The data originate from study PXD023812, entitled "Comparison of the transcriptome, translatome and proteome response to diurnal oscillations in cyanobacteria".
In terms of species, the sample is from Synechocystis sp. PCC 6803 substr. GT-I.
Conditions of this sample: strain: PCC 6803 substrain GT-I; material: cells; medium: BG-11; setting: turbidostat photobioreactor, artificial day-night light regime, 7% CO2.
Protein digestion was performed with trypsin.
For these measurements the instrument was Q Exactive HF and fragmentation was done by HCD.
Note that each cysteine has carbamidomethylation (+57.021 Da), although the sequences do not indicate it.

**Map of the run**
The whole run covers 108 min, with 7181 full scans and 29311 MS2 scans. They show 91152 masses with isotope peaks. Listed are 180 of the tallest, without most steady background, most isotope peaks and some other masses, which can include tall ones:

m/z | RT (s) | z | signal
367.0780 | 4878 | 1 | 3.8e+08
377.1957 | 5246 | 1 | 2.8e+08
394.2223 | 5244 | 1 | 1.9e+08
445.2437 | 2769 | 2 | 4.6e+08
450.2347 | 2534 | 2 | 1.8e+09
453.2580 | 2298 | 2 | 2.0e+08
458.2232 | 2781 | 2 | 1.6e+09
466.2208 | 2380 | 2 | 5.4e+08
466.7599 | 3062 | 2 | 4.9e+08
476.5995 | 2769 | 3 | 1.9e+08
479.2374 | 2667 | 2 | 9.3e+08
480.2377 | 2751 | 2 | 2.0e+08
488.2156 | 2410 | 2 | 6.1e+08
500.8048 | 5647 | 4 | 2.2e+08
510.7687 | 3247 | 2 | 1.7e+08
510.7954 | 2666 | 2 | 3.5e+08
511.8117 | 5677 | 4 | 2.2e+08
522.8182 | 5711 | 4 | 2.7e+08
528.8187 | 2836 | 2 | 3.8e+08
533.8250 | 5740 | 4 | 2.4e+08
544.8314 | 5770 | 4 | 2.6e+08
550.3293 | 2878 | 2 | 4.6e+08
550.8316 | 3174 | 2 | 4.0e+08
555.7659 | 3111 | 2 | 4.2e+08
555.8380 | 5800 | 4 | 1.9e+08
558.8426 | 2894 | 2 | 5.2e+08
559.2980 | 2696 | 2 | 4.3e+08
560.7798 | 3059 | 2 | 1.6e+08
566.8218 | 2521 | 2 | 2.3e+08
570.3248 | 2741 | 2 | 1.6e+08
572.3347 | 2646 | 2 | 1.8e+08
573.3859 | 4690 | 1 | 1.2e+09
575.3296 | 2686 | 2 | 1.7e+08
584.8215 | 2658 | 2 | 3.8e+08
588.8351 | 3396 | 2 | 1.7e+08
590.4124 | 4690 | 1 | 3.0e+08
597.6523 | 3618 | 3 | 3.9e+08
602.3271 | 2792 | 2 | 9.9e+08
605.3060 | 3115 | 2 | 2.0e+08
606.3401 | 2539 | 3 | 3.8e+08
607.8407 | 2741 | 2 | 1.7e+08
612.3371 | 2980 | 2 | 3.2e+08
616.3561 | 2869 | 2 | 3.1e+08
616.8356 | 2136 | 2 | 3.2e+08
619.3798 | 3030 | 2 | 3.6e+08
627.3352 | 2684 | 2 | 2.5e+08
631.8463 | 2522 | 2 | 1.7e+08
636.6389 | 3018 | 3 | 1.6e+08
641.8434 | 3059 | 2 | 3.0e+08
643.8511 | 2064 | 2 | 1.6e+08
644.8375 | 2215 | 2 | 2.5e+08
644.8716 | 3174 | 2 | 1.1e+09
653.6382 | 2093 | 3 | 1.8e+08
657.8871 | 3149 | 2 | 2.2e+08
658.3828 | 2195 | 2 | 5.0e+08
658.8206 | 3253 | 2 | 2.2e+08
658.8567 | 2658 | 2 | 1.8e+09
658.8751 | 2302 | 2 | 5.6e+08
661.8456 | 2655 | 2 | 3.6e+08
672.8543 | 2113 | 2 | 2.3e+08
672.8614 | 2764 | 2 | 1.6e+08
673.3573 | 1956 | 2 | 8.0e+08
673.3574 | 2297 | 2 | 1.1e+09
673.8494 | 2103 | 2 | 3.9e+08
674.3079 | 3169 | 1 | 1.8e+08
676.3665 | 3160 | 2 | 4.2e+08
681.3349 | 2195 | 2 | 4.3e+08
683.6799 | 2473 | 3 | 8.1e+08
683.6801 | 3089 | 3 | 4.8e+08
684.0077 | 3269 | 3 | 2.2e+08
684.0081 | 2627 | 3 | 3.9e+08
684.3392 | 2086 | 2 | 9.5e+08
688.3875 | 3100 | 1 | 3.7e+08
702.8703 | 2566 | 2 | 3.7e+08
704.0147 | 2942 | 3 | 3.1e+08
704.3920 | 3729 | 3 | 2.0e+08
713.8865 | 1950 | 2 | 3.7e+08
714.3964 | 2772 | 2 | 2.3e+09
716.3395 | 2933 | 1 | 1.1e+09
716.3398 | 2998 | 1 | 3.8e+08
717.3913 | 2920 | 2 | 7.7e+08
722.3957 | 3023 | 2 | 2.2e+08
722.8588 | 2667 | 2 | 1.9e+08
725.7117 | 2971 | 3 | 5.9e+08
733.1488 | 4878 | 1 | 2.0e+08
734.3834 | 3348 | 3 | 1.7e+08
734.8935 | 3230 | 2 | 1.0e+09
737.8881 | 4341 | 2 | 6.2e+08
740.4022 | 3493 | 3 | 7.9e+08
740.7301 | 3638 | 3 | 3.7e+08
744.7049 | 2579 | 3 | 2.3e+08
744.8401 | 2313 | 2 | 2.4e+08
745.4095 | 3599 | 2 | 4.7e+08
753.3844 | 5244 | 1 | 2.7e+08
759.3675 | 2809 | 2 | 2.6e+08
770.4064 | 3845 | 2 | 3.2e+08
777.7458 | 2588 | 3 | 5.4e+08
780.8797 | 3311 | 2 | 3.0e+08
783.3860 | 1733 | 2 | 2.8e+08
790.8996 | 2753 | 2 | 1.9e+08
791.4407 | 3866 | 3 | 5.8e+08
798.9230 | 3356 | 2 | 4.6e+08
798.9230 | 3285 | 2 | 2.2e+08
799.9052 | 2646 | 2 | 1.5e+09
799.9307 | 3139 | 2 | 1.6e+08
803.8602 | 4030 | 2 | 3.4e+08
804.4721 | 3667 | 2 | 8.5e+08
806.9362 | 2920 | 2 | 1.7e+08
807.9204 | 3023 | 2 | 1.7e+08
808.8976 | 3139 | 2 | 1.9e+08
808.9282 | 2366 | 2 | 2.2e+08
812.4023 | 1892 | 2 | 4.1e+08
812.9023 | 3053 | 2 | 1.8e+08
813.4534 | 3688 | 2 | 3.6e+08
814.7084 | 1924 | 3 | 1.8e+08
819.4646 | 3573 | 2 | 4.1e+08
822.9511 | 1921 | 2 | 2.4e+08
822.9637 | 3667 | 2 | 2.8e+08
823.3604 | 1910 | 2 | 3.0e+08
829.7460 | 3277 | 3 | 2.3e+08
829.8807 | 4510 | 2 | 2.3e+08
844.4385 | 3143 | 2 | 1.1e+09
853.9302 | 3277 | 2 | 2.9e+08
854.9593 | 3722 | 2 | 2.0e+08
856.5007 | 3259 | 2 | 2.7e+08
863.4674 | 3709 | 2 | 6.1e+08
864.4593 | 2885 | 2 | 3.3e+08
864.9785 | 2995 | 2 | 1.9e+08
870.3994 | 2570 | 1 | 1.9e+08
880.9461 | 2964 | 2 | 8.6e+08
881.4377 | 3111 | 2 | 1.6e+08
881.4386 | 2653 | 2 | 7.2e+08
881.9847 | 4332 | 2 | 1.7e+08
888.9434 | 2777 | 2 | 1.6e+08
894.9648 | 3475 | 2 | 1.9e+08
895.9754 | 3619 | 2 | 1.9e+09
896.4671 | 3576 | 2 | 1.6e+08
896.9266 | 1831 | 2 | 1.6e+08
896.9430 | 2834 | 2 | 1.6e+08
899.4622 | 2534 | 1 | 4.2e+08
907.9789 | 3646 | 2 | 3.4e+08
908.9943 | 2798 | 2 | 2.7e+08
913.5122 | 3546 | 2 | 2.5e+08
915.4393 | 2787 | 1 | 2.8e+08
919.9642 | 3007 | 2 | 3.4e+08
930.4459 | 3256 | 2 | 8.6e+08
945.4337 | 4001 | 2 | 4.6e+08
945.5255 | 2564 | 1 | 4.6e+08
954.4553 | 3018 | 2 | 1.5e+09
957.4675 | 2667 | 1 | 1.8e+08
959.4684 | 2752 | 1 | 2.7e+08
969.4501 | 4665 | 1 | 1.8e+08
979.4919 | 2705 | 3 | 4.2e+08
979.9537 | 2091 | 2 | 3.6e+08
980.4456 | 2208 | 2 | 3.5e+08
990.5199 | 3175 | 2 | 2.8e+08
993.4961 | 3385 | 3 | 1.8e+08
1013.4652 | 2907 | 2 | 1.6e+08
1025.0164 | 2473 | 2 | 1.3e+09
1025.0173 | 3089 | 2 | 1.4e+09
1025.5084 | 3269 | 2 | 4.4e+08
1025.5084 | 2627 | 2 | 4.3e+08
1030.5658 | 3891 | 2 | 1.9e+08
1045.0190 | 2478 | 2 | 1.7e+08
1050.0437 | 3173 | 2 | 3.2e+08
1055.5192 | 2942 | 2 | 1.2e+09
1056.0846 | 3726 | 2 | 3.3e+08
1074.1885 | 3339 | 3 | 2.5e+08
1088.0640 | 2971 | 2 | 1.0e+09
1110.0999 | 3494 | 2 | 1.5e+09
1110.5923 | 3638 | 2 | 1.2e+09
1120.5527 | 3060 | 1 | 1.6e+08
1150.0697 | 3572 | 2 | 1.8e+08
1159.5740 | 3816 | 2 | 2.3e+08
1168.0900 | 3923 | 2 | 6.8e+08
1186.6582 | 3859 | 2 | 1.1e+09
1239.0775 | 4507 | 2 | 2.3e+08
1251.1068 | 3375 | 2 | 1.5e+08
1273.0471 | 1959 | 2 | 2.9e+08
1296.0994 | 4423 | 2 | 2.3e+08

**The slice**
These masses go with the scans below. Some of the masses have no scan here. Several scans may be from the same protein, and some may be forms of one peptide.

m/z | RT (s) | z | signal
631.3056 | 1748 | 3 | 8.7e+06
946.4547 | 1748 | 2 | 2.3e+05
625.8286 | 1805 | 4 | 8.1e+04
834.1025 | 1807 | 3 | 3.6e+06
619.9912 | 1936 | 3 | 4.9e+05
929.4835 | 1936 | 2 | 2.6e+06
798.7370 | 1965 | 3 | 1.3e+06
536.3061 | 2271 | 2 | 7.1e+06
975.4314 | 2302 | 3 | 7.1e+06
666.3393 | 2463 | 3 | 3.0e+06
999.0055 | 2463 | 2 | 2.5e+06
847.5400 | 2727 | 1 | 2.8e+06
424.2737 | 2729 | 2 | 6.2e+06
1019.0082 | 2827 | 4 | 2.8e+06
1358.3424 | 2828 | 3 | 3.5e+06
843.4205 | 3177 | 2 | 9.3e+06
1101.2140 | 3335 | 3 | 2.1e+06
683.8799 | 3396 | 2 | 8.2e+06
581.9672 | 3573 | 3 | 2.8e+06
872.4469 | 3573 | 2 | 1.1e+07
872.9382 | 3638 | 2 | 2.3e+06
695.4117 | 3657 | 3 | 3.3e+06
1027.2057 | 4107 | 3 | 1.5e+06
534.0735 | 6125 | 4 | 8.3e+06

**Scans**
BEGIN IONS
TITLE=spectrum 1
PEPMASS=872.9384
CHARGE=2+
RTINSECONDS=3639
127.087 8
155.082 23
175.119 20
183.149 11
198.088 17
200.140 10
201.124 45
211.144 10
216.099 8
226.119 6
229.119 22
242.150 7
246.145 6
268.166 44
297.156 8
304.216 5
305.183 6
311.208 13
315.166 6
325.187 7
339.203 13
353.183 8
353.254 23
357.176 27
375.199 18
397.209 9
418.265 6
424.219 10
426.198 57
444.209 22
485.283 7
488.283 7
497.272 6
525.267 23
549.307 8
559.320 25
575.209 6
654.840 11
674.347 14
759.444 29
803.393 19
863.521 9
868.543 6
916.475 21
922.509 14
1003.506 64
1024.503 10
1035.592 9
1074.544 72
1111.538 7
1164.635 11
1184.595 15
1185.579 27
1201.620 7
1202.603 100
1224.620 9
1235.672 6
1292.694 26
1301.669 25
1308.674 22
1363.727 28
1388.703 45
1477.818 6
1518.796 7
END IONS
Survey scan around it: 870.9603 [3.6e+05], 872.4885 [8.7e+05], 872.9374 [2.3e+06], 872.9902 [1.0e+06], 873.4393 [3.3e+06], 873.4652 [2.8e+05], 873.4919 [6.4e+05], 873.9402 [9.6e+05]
Matched peaks:
1202.60,y11
1074.54,y10
1003.51,y9
426.20,b4-H2O
1388.70,y13
201.12,a2
1185.58,y11-NH3
357.18,b3
559.32,y5
1301.67,y12
525.27,b5-H2O
444.21,b4
229.12,b2
916.48,y8
175.12,y1
803.39,y7
375.20,y3
198.09,internal-QS-H2O
1184.60,y11-H2O
674.35,y6
297.16,internal-QSV-H2O
216.10,internal-QS
242.15,internal-LQ
488.28,y4
315.17,internal-QSV
Candidate peptides:
1. DLQSVQASLEN[+0.9840]ALAER, 99%
Protein: DNA ligase (lig, P73196)

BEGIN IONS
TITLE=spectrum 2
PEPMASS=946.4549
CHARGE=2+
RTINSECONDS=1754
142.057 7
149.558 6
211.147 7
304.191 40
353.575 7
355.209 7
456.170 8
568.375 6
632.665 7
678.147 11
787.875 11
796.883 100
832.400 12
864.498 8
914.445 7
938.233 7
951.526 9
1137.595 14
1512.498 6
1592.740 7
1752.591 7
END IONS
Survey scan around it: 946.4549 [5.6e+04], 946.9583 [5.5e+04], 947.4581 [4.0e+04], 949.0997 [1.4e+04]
Matched peaks:
796.88,y15++
1137.60,y11
832.40,y16++
787.88,y15-H2O++
951.53,y9
456.17,internal-PEND
864.50,y8
355.21,y3
1592.74,y15
Candidate peptides:
1. EVAPENDGESPEAVIHAK, 90%
Protein: DNA ligase (lig, P73196)

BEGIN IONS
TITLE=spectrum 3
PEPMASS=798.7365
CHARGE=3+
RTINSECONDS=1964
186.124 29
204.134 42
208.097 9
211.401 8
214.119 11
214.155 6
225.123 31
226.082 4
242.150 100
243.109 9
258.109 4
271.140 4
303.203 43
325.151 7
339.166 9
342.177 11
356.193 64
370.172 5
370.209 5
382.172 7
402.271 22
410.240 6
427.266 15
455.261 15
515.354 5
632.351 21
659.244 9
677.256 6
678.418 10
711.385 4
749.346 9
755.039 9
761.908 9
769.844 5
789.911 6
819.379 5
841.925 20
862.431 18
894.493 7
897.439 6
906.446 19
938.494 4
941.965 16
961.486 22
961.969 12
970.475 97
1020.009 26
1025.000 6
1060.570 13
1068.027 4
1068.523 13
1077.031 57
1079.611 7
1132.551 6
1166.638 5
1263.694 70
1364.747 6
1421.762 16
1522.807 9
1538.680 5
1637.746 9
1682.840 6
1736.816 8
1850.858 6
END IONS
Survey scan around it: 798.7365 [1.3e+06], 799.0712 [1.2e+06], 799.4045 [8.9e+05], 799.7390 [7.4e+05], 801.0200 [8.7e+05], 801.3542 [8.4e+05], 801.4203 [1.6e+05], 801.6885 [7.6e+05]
Matched peaks:
242.15,b2
970.48,y19++
1263.69,y12
356.19,b3
1077.03,y21++
303.20,y3
204.13,y2
225.12,b2-NH3
186.12,y2-H2O
1020.01,y20++
402.27,y4
632.35,y12++
841.93,y16++
906.45,y17++
1421.76,y14
941.97,y18++
427.27,a4
455.26,b4
1068.52,y21-NH3++
961.97,y19-NH3++
214.12,internal-NV
342.18,internal-QNV
678.42,y6
243.11,internal-QN
339.17,b3-NH3
1522.81,y15
761.91,y15++
1079.61,y10
894.49,y8
1132.55,y22-NH3++
897.44,y17-H2O++
1364.75,y13
1682.84,y16
214.16,a2
515.35,y5
370.21,internal-PSGK
1166.64,y11
1068.03,y21-H2O++
711.39,y14++
271.14,internal-NVG
258.11,internal-GAE
Candidate peptides:
1. LQNVGAECTGTPSGKTDYIVVGK, 99%
Protein: DNA ligase (lig, P73196)

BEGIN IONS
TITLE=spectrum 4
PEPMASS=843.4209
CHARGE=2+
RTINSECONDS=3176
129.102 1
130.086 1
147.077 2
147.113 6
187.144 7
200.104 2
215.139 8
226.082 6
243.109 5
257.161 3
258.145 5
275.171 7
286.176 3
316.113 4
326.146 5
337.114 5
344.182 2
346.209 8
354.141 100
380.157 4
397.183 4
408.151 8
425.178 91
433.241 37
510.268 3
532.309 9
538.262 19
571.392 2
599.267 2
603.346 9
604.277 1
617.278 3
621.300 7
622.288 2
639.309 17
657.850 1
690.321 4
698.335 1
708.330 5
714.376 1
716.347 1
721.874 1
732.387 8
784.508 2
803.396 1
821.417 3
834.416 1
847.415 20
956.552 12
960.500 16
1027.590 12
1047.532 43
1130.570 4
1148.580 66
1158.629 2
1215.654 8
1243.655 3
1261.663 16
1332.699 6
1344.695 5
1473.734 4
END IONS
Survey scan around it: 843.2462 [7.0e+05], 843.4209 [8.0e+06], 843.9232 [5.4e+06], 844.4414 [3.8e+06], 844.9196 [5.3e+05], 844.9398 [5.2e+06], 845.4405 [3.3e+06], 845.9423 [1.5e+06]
Matched peaks:
354.14,b3
425.18,b4
1148.58,y11
1047.53,y10
433.24,y4
847.42,y8
538.26,b5
639.31,b6
960.50,y9
1261.66,y12
603.35,y6
532.31,y5
215.14,internal-LT
346.21,y3
408.15,b4-NH3
732.39,y7
621.30,b6-H2O
187.14,internal-LT-CO
275.17,y2
226.08,b2
147.11,y1
1332.70,y13
243.11,internal-NQ
326.15,a3
337.11,b3-NH3
258.15,y2-NH3
708.33,b7-H2O
397.18,a4
316.11,internal-DEA
1130.57,y11-H2O
821.42,b8-H2O
510.27,a5
286.18,internal-ALT
1243.66,y12-H2O
257.16,y2-H2O
622.29,b6-NH3
200.10,internal-QA
129.10,y1-H2O
130.09,y1-NH3
834.42,parent-H2O++
657.85,y13-H2O++
714.38,y7-H2O
721.87,y14-H2O++
Candidate peptides:
1. [-17.0265]-QNQALTSLDEAVSAQK, 99%
Protein: Sll1830 protein (sll1830, P73120)

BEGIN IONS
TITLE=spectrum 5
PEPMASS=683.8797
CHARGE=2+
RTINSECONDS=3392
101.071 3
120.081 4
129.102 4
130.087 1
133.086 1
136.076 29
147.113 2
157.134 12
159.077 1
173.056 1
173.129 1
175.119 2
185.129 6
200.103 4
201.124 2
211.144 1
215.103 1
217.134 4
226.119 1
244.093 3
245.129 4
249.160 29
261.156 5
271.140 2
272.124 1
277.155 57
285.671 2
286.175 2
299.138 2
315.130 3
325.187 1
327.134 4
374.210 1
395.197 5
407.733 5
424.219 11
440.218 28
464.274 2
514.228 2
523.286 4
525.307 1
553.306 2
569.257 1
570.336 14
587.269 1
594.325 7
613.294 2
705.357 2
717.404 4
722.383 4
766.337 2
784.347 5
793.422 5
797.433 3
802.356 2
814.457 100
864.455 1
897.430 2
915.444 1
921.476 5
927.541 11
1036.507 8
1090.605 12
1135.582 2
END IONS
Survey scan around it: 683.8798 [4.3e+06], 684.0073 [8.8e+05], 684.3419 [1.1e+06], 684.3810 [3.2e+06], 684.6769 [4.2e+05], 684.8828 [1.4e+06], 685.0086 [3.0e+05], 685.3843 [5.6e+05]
Matched peaks:
814.46,y7
277.16,b2
136.08,Y immonium
249.16,a2
440.22,b3
570.34,y5
1090.61,y9
927.54,y8
407.73,y7++
217.13,internal-PF-CO
120.08,F immonium
717.40,y6
245.13,internal-PF
327.13,internal-YY
200.10,internal-QA
101.07,Q immonium
553.31,b4
175.12,y1
464.27,y8++
285.67,y5++
299.14,internal-YY-CO
374.21,y3
211.14,internal-LP
525.31,a4
325.19,internal-PVQ
Candidate peptides:
1. LYYLPFPVQAR, 99%
Protein: Sll1830 protein (sll1830, P73120)

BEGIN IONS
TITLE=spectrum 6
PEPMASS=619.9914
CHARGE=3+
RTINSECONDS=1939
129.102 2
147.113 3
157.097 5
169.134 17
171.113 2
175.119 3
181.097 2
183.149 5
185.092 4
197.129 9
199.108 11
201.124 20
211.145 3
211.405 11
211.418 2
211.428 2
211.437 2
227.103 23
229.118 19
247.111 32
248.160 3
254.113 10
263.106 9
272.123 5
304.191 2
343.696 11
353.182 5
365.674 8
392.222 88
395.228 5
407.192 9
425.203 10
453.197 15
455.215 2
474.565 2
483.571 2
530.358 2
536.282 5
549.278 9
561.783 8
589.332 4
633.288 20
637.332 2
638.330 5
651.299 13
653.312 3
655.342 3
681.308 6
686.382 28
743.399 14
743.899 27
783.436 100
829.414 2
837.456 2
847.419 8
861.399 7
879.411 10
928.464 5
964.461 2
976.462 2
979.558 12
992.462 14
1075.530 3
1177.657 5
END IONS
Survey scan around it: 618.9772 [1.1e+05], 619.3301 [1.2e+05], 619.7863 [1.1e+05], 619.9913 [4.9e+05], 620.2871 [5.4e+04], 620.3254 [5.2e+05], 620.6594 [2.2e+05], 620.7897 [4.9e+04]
Matched peaks:
783.44,y8
392.22,y8++
686.38,y7
227.10,internal-EP
201.12,a2
229.12,b2
169.13,internal-PV-CO
453.20,internal-EPEP
651.30,internal-PEPEPT
979.56,y10
343.70,y7++
199.11,internal-PT
879.41,b8
425.20,internal-PEPT
197.13,internal-PV
861.40,b8-H2O
681.31,b6
536.28,internal-PPAAQA
395.23,internal-PTPV
1177.66,y12
589.33,y6
1075.53,b10
248.16,y2
653.31,a6
147.11,y1
129.10,y1-H2O
976.46,b9
181.10,internal-PT-H2O
171.11,internal-PT-CO
455.22,b4
Candidate peptides:
1. VEPEPEPTPVPPAAQATK, 99%
Protein: DNA ligase (lig, P73196)

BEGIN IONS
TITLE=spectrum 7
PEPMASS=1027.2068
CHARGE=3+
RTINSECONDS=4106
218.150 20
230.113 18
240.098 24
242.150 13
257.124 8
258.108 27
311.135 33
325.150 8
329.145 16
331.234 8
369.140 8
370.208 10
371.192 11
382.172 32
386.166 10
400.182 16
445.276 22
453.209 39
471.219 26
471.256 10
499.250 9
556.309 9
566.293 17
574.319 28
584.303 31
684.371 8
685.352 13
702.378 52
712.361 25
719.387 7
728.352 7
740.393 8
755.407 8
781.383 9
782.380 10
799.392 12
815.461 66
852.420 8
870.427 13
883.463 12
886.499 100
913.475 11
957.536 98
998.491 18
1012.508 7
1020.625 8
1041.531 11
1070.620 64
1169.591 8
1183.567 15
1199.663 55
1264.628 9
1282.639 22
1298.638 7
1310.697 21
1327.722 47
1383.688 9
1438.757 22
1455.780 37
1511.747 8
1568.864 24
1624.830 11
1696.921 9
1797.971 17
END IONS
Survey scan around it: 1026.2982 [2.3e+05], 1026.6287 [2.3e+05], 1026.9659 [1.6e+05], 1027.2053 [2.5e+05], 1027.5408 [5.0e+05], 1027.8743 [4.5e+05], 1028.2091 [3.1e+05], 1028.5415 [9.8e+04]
Matched peaks:
886.50,y8
957.54,y9
815.46,y7
1070.62,y10
1199.66,y11
702.38,y6
1327.72,y12
453.21,b5-H2O
1455.78,y13
311.14,b3-H2O
382.17,b4-H2O
584.30,b6
574.32,y5
258.11,b2
471.22,b5
712.36,b7
240.10,b2-H2O
1568.86,y14
1282.64,b13
445.28,y4
1438.76,y13-NH3
1310.70,y12-NH3
218.15,y2
998.49,b10
230.11,a2
566.29,b6-H2O
1797.97,y16
329.15,b3
400.18,b4
1183.57,b12
685.35,y6-NH3
242.15,internal-LQ
870.43,b9
799.39,b8
371.19,internal-QEL
1624.83,b16
471.26,internal-TQLQ
386.17,internal-QQE
370.21,internal-QLQ
1696.92,y15
781.38,b8-H2O
1264.63,b13-H2O
1383.69,b14
499.25,internal-LQQE
556.31,y5-H2O
331.23,y3
852.42,b9-H2O
1511.75,b15
257.12,internal-QQ
684.37,y6-H2O
719.39,y13-H2O++
Candidate peptides:
1. EQAAALQSAQGQVTQLQQELAALQENLAK, 99%
Protein: DNA ligase (lig, P73196)

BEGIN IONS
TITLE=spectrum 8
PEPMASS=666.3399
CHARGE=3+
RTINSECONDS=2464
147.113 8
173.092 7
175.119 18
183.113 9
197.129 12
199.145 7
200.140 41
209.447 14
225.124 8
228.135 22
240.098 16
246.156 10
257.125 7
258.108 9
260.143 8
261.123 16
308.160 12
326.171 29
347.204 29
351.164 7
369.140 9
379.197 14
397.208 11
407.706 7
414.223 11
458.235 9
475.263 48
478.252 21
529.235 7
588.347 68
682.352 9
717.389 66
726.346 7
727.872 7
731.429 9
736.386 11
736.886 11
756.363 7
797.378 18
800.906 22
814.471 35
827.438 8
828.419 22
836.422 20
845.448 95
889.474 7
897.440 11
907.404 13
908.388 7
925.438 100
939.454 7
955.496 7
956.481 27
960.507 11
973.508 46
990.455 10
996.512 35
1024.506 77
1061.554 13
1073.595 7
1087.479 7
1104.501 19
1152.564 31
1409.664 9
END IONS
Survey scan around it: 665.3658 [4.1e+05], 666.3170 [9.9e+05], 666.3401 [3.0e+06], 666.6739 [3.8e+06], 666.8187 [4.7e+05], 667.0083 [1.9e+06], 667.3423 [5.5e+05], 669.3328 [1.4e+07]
Matched peaks:
925.44,b8
845.45,y7
1024.51,b9
588.35,y5
717.39,y6
475.26,y4
973.51,y8
200.14,internal-QV-CO
996.51,a9
1152.56,b10
326.17,b3
347.20,y3
956.48,y8-NH3
828.42,y7-NH3
800.91,y13++
228.14,internal-QV
478.25,y8-H2O++
836.42,y14++
175.12,y1
797.38,b7
240.10,internal-QE-H2O
379.20,b4-H2O
197.13,a2
308.16,b3-H2O
414.22,y7-H2O++
736.89,y12++ isotope
736.39,y12++
897.44,a8
397.21,b4
246.16,y2
258.11,internal-QE
458.24,y4-NH3
1409.66,b12
682.35,b6
225.12,b2
827.44,y7-H2O
955.50,y8-H2O
257.13,internal-QQ
173.09,internal-TA
529.24,internal-ERDQ
727.87,y12-NH3++
Candidate peptides:
1. [-17.0265]-QLTAERDQVQQELQTAR, 99%
Protein: DNA ligase (lig, P73196)

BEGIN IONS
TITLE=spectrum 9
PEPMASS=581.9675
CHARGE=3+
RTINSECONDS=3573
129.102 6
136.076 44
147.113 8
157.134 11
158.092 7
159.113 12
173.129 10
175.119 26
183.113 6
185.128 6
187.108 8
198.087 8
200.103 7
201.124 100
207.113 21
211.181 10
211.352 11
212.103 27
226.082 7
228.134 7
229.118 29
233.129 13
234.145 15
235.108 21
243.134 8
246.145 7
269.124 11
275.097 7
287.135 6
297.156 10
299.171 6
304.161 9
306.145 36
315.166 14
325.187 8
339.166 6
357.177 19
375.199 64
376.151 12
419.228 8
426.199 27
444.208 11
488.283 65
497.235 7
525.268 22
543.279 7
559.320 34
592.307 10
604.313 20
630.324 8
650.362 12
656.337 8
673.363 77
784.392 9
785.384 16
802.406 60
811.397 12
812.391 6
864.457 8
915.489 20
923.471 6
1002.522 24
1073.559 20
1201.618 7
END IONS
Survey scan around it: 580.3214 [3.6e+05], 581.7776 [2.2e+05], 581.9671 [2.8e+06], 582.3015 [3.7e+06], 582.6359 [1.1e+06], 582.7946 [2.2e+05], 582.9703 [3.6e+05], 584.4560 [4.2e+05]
Against scan 1, the neutral mass is about 0.98 Da lighter. Shared peaks include scan 1's b2, b3, b4, y1, y3, y4 and y5. Moved by the same mass: scan 1's y6 to 673.36, y7 to 802.41, y8 to 915.49, y9 to 1002.52, y10 to 1073.56.
Matched peaks:
201.12,a2
673.36,y6
488.28,y4
375.20,y3
802.41,y7
559.32,y5
229.12,b2
426.20,b4-H2O
175.12,y1
1002.52,y9
525.27,b5-H2O
915.49,y8
1073.56,y10
357.18,b3
785.38,y7-NH3
315.17,internal-QSV
159.11,internal-SV-CO
811.40,b8-H2O
157.13,internal-AL-CO
444.21,b4
592.31,y11-H2O++
297.16,internal-QSV-H2O
304.16,y2
784.39,y7-H2O
656.34,y6-NH3
187.11,internal-SV
243.13,internal-LE
543.28,b5
200.10,internal-QA
228.13,internal-VQ
1201.62,y11
158.09,y1-NH3
185.13,internal-AL
299.17,internal-VQA
339.17,b3-H2O
287.14,y2-NH3
Candidate peptides:
1. DLQSVQASLENALAER, 99%
Protein: DNA ligase (lig, P73196)

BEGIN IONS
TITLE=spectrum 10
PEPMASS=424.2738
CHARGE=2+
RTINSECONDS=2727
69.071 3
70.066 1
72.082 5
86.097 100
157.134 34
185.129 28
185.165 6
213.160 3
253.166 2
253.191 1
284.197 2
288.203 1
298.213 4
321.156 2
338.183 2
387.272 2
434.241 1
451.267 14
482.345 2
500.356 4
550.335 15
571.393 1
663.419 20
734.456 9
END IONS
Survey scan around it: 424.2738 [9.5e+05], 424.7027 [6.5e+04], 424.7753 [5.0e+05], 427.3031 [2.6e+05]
Matched peaks:
86.10,L/I immonium
157.13,a2
185.13,b2
663.42,y5
550.34,y4
451.27,y3
734.46,y6
185.17,internal-LV-CO
72.08,V immonium
298.21,b3
213.16,internal-LV
321.16,y2-NH3
338.18,y2
482.35,internal-LVLR
284.20,internal-ALV
434.24,y3-NH3
Candidate peptides:
1. IALVLRY, 99%
Protein: Sll1830 protein (sll1830, P73120)

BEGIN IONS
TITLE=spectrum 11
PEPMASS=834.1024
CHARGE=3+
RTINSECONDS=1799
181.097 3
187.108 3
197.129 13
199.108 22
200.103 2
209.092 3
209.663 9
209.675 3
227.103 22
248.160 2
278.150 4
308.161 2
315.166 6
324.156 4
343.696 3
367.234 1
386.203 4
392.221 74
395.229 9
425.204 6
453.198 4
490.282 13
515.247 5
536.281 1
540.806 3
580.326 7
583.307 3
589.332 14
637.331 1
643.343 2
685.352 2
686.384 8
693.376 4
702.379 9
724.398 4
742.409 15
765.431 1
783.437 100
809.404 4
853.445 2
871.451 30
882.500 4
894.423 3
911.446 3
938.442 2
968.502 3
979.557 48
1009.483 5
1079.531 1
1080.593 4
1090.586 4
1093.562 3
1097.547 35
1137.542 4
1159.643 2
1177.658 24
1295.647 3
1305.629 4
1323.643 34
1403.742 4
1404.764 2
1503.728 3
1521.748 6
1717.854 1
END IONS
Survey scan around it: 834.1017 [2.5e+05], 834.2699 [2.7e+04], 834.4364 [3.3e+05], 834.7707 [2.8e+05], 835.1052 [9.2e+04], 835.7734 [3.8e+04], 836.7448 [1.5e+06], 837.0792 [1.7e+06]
Against scan 6, this peptide measures about 642.33 Da heavier. Recurring here: that scan's y2, y6, y7, y7++, y8, y8++, y10 and y12. Moved by the same mass: that scan's b2 to 871.45 (b8 here), b4 to 1097.55 (b10 here), b6 to 1323.64 (b12 here), b8 to 1521.75 (b14 here), b10 to 1717.85 (b16 here).
Matched peaks:
783.44,y8
392.22,y8++
979.56,y10
1097.55,b10
1323.64,b12
871.45,b8
1177.66,y12
227.10,internal-EP
199.11,internal-PT
742.41,b7
589.33,y6
490.28,y10++
197.13,internal-PV
395.23,internal-PTPV
702.38,y14++
686.38,y7
580.33,y12-H2O++
315.17,b3
425.20,internal-PEPT
1521.75,b14
515.25,b5
386.20,b4
453.20,internal-EPEP
693.38,y14-H2O++
324.16,internal-PEP
1305.63,b12-H2O
724.40,b7-H2O
1403.74,y14
882.50,y9
187.11,b2
1503.73,b14-H2O
343.70,y7++
181.10,internal-PT-H2O
1295.65,a12
540.81,y11++
968.50,b9
1093.56,y21++
209.09,internal-EP-H2O
200.10,internal-QA
643.34,b6
1159.64,y12-H2O
248.16,y2
853.45,b8-H2O
765.43,y8-H2O
1079.53,b10-H2O
536.28,internal-PPAAQA
1717.85,b16
Candidate peptides:
1. SVQAEKVEPEPEPTPVPPAAQATK, 99%
Protein: DNA ligase (lig, P73196)

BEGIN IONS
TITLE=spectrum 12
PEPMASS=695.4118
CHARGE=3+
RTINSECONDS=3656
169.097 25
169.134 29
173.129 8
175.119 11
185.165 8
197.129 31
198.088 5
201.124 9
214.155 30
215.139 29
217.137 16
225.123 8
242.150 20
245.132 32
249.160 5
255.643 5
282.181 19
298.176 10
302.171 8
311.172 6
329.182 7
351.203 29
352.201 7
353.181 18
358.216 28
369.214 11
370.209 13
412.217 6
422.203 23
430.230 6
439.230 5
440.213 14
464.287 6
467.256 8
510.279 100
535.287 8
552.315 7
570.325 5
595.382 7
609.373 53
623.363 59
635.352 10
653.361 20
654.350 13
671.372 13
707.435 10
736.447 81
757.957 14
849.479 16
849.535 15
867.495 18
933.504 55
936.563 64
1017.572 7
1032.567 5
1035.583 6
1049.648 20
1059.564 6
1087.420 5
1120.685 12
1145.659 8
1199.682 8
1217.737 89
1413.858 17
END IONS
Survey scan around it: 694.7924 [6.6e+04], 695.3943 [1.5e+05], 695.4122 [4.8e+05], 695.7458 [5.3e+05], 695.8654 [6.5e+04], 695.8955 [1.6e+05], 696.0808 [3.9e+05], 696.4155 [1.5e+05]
Matched peaks:
510.28,y4
1217.74,y11
736.45,y6
936.56,y8
623.36,y5
609.37,y11++
197.13,internal-PV
214.16,a2
169.13,internal-PV-CO
215.14,internal-LT
169.10,internal-PA
1049.65,y9
653.36,b6-H2O
242.15,b2
282.18,internal-PAL
867.50,b8
353.18,b3-NH3
1413.86,y13
849.48,b8-H2O
849.54,y7
440.21,b4-NH3
757.96,y14++
370.21,b3
654.35,b6-NH3
671.37,b6
1120.69,y10
369.21,internal-PALS
175.12,y1
707.44,y13++
298.18,internal-TPV
201.12,internal-SL
225.12,b2-NH3
173.13,internal-SL-CO
302.17,internal-SLT
1017.57,b10-H2O
329.18,internal-LQS
552.32,b5-H2O
595.38,internal-PALSIL
352.20,b3-H2O
311.17,internal-LQS-H2O
1035.58,b10
430.23,internal-QSLT
439.23,b4-H2O
570.33,b5
255.64,y4++
Candidate peptides:
1. QLQSLTPVPALSILLPTHR, 99%
Protein: Sll1830 protein (sll1830, P73120)

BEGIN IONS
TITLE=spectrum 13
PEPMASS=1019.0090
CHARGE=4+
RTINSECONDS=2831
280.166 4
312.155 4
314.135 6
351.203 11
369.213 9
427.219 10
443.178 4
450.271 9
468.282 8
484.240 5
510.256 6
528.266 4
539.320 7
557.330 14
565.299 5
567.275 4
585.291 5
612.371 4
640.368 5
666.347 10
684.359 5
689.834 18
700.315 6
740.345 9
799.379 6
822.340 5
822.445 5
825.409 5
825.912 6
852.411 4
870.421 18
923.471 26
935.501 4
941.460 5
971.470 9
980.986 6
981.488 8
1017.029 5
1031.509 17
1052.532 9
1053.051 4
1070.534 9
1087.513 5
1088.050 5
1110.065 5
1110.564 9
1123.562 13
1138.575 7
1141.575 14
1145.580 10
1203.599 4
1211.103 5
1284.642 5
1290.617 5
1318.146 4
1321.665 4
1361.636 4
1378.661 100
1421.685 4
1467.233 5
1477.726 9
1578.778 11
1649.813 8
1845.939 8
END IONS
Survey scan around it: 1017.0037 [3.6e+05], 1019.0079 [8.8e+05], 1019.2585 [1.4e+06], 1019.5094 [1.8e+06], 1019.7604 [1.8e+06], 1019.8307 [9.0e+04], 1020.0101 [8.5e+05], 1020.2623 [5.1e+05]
Matched peaks:
1378.66,y13
923.47,y18++
689.83,y13++
1031.51,y20++
1141.58,b12
557.33,y5
1123.56,b12-H2O
1578.78,y15
351.20,b4-H2O
427.22,internal-PTVE
1070.53,b11
1052.53,b11-H2O
1477.73,y14
971.47,b10
369.21,b4
450.27,b5-H2O
1649.81,y16
981.49,y19++ isotope
1845.94,y18
468.28,b5
539.32,b6
1138.58,y22++
980.99,y19++
314.14,internal-TDP
825.91,y16++ isotope
1088.05,y21++
825.41,y16++
585.29,internal-PVATSE
640.37,b7
822.45,y8
312.16,internal-DPV
528.27,internal-PTVET
1361.64,y13-NH3
612.37,a7
1321.67,b14-H2O
1318.15,y25++
Candidate peptides:
1. TVAPVATSEDVAPTVETETITDPVATVPSNEEGAHPLAEK, 90%
Protein: DNA ligase (lig, P73196)

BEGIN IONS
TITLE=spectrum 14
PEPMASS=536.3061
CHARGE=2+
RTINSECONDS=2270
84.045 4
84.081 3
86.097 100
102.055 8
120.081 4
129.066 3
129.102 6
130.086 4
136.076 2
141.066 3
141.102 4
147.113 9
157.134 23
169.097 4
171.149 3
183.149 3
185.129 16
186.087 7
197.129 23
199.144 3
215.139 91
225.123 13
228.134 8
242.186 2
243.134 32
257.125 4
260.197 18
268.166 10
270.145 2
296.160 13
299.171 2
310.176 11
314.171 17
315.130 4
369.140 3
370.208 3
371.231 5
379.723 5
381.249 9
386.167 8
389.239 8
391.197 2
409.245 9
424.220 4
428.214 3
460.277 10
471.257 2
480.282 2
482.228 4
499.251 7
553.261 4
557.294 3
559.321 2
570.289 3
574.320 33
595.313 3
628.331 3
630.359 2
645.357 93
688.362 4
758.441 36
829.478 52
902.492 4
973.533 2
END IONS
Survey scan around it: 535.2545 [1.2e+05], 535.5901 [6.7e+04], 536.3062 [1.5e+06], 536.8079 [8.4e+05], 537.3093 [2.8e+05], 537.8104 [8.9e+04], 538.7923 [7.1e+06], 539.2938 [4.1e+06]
Matched peaks:
86.10,L/I immonium
645.36,y6
215.14,a2
829.48,y8
758.44,y7
574.32,y5
243.13,b2
157.13,internal-LA-CO
260.20,y2
314.17,b3
185.13,internal-LA
296.16,b3-H2O
225.12,b2-H2O
460.28,y4
147.11,y1
409.25,b4-H2O
386.17,internal-ANAE
102.06,a1
389.24,y3
186.09,internal-AN
129.10,y1-H2O
371.23,y3-H2O
379.72,y7++
315.13,internal-NAE
257.13,internal-ANA
130.09,y1-NH3
84.05,E-H2O immonium
370.21,internal-ALAN
595.31,b6-NH3
84.08,K-NH3 immonium
557.29,y5-NH3
628.33,y6-NH3
428.21,internal-NAEL
480.28,b5-H2O
242.19,y2-H2O
299.17,internal-LAN
Candidate peptides:
1. ELALANAELK, 99%
Protein: DNA ligase (lig, P73196)

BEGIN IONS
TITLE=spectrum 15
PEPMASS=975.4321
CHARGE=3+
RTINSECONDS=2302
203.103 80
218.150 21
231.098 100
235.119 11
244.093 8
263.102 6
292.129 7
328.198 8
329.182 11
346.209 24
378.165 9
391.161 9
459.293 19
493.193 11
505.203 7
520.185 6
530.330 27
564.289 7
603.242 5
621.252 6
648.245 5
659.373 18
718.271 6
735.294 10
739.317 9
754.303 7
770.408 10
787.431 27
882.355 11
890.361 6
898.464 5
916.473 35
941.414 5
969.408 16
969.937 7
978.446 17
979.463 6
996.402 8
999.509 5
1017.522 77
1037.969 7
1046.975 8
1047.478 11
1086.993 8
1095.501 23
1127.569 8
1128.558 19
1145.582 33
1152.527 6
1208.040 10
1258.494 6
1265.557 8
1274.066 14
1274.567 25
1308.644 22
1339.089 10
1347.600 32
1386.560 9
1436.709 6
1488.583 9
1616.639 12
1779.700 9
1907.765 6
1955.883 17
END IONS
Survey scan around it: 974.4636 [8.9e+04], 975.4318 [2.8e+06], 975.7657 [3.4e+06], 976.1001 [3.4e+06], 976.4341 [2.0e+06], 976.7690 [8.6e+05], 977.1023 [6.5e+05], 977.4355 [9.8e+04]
Matched peaks:
231.10,b2
203.10,a2
1017.52,y9
916.47,y8
1145.58,y10
1347.60,y22++
787.43,y7
530.33,y5
1274.57,y21++ isotope
346.21,y3
1095.50,y18++
1308.64,y11
218.15,y2
1128.56,y10-NH3
459.29,y4
659.37,y6
1955.88,y16
978.45,y16++
969.41,b8
1274.07,y21++
1616.64,b13
235.12,internal-PH
1047.48,y17++ isotope
493.19,b4
329.18,y3-NH3
1339.09,y22-NH3++
735.29,b6
770.41,y7-NH3
1208.04,y20-NH3++
378.17,b3
1779.70,b14
391.16,internal-FDQ
1488.58,b12
244.09,internal-DQ
996.40,b16-NH3++
1046.98,y17++
1127.57,y10-H2O
328.20,y3-H2O
1265.56,y21-NH3++
1086.99,y18-NH3++
754.30,internal-PHPFCD
505.20,internal-FDQN
1037.97,y17-H2O++
292.13,internal-QY
969.94,y16-NH3++
564.29,y10-H2O++
1152.53,y19++
1436.71,y12
263.10,internal-FD
621.25,b5
718.27,b6-NH3
1907.77,b15
890.36,b14++
520.19,internal-PFCD
941.41,a8
603.24,b5-H2O
648.25,internal-PFCDQ
898.46,y8-H2O
999.51,y9-H2O
Candidate peptides:
1. TEFDQNPHPFCDQYQTEQEALQAK, 99%
Protein: Magnesium-chelatase subunit ChlI (chlI, P51634)

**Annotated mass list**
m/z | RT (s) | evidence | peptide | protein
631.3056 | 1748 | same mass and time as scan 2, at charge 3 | EVAPENDGESPEAVIHAK | lig
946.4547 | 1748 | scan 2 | EVAPENDGESPEAVIHAK | lig
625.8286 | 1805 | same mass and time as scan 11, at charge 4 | SVQAEKVEPEPEPTPVPPAAQATK | lig
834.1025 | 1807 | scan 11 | SVQAEKVEPEPEPTPVPPAAQATK | lig
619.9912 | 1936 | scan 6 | VEPEPEPTPVPPAAQATK | lig
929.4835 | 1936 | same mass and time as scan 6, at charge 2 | VEPEPEPTPVPPAAQATK | lig
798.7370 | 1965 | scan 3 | LQNVGAECTGTPSGKTDYIVVGK | lig
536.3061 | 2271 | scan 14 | ELALANAELK | lig
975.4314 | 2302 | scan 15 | TEFDQNPHPFCDQYQTEQEALQAK | chlI
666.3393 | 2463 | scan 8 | [-17.0265]-QLTAERDQVQQELQTAR | lig
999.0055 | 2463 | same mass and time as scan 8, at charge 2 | [-17.0265]-QLTAERDQVQQELQTAR | lig
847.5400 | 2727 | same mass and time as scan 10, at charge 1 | IALVLRY | Sll1830 protein (P73120)
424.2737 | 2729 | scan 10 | IALVLRY | Sll1830 protein (P73120)
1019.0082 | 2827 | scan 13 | TVAPVATSEDVAPTVETETITDPVATVPSNEEGAHPLAEK | lig
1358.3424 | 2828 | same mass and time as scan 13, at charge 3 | TVAPVATSEDVAPTVETETITDPVATVPSNEEGAHPLAEK | lig
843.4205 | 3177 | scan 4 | [-17.0265]-QNQALTSLDEAVSAQK | Sll1830 protein (P73120)
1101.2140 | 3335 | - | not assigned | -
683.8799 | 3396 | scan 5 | LYYLPFPVQAR | Sll1830 protein (P73120)
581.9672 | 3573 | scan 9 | DLQSVQASLENALAER | lig
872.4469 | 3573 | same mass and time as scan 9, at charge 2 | DLQSVQASLENALAER | lig
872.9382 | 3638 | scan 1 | DLQSVQASLEN[+0.9840]ALAER | lig
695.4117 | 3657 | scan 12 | QLQSLTPVPALSILLPTHR | Sll1830 protein (P73120)
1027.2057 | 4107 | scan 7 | EQAAALQSAQGQVTQLQQELAALQENLAK | lig
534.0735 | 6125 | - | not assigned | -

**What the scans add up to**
- Scans 1, 2, 3, 6, 7, 8, 9, 11, 13 and 14: 9 peptides of DNA ligase (lig, P73196). These scans cover residues 57-74, 83-98, 228-244, 291-300, 319-347, 391-414, 453-492 and 512-534 of its 562 residues.
- Scans 4, 5, 10 and 12: 4 peptides of Sll1830 protein (sll1830, P73120). These scans cover residues 9-27, 93-103, 255-270 and 352-358 of its 358 residues.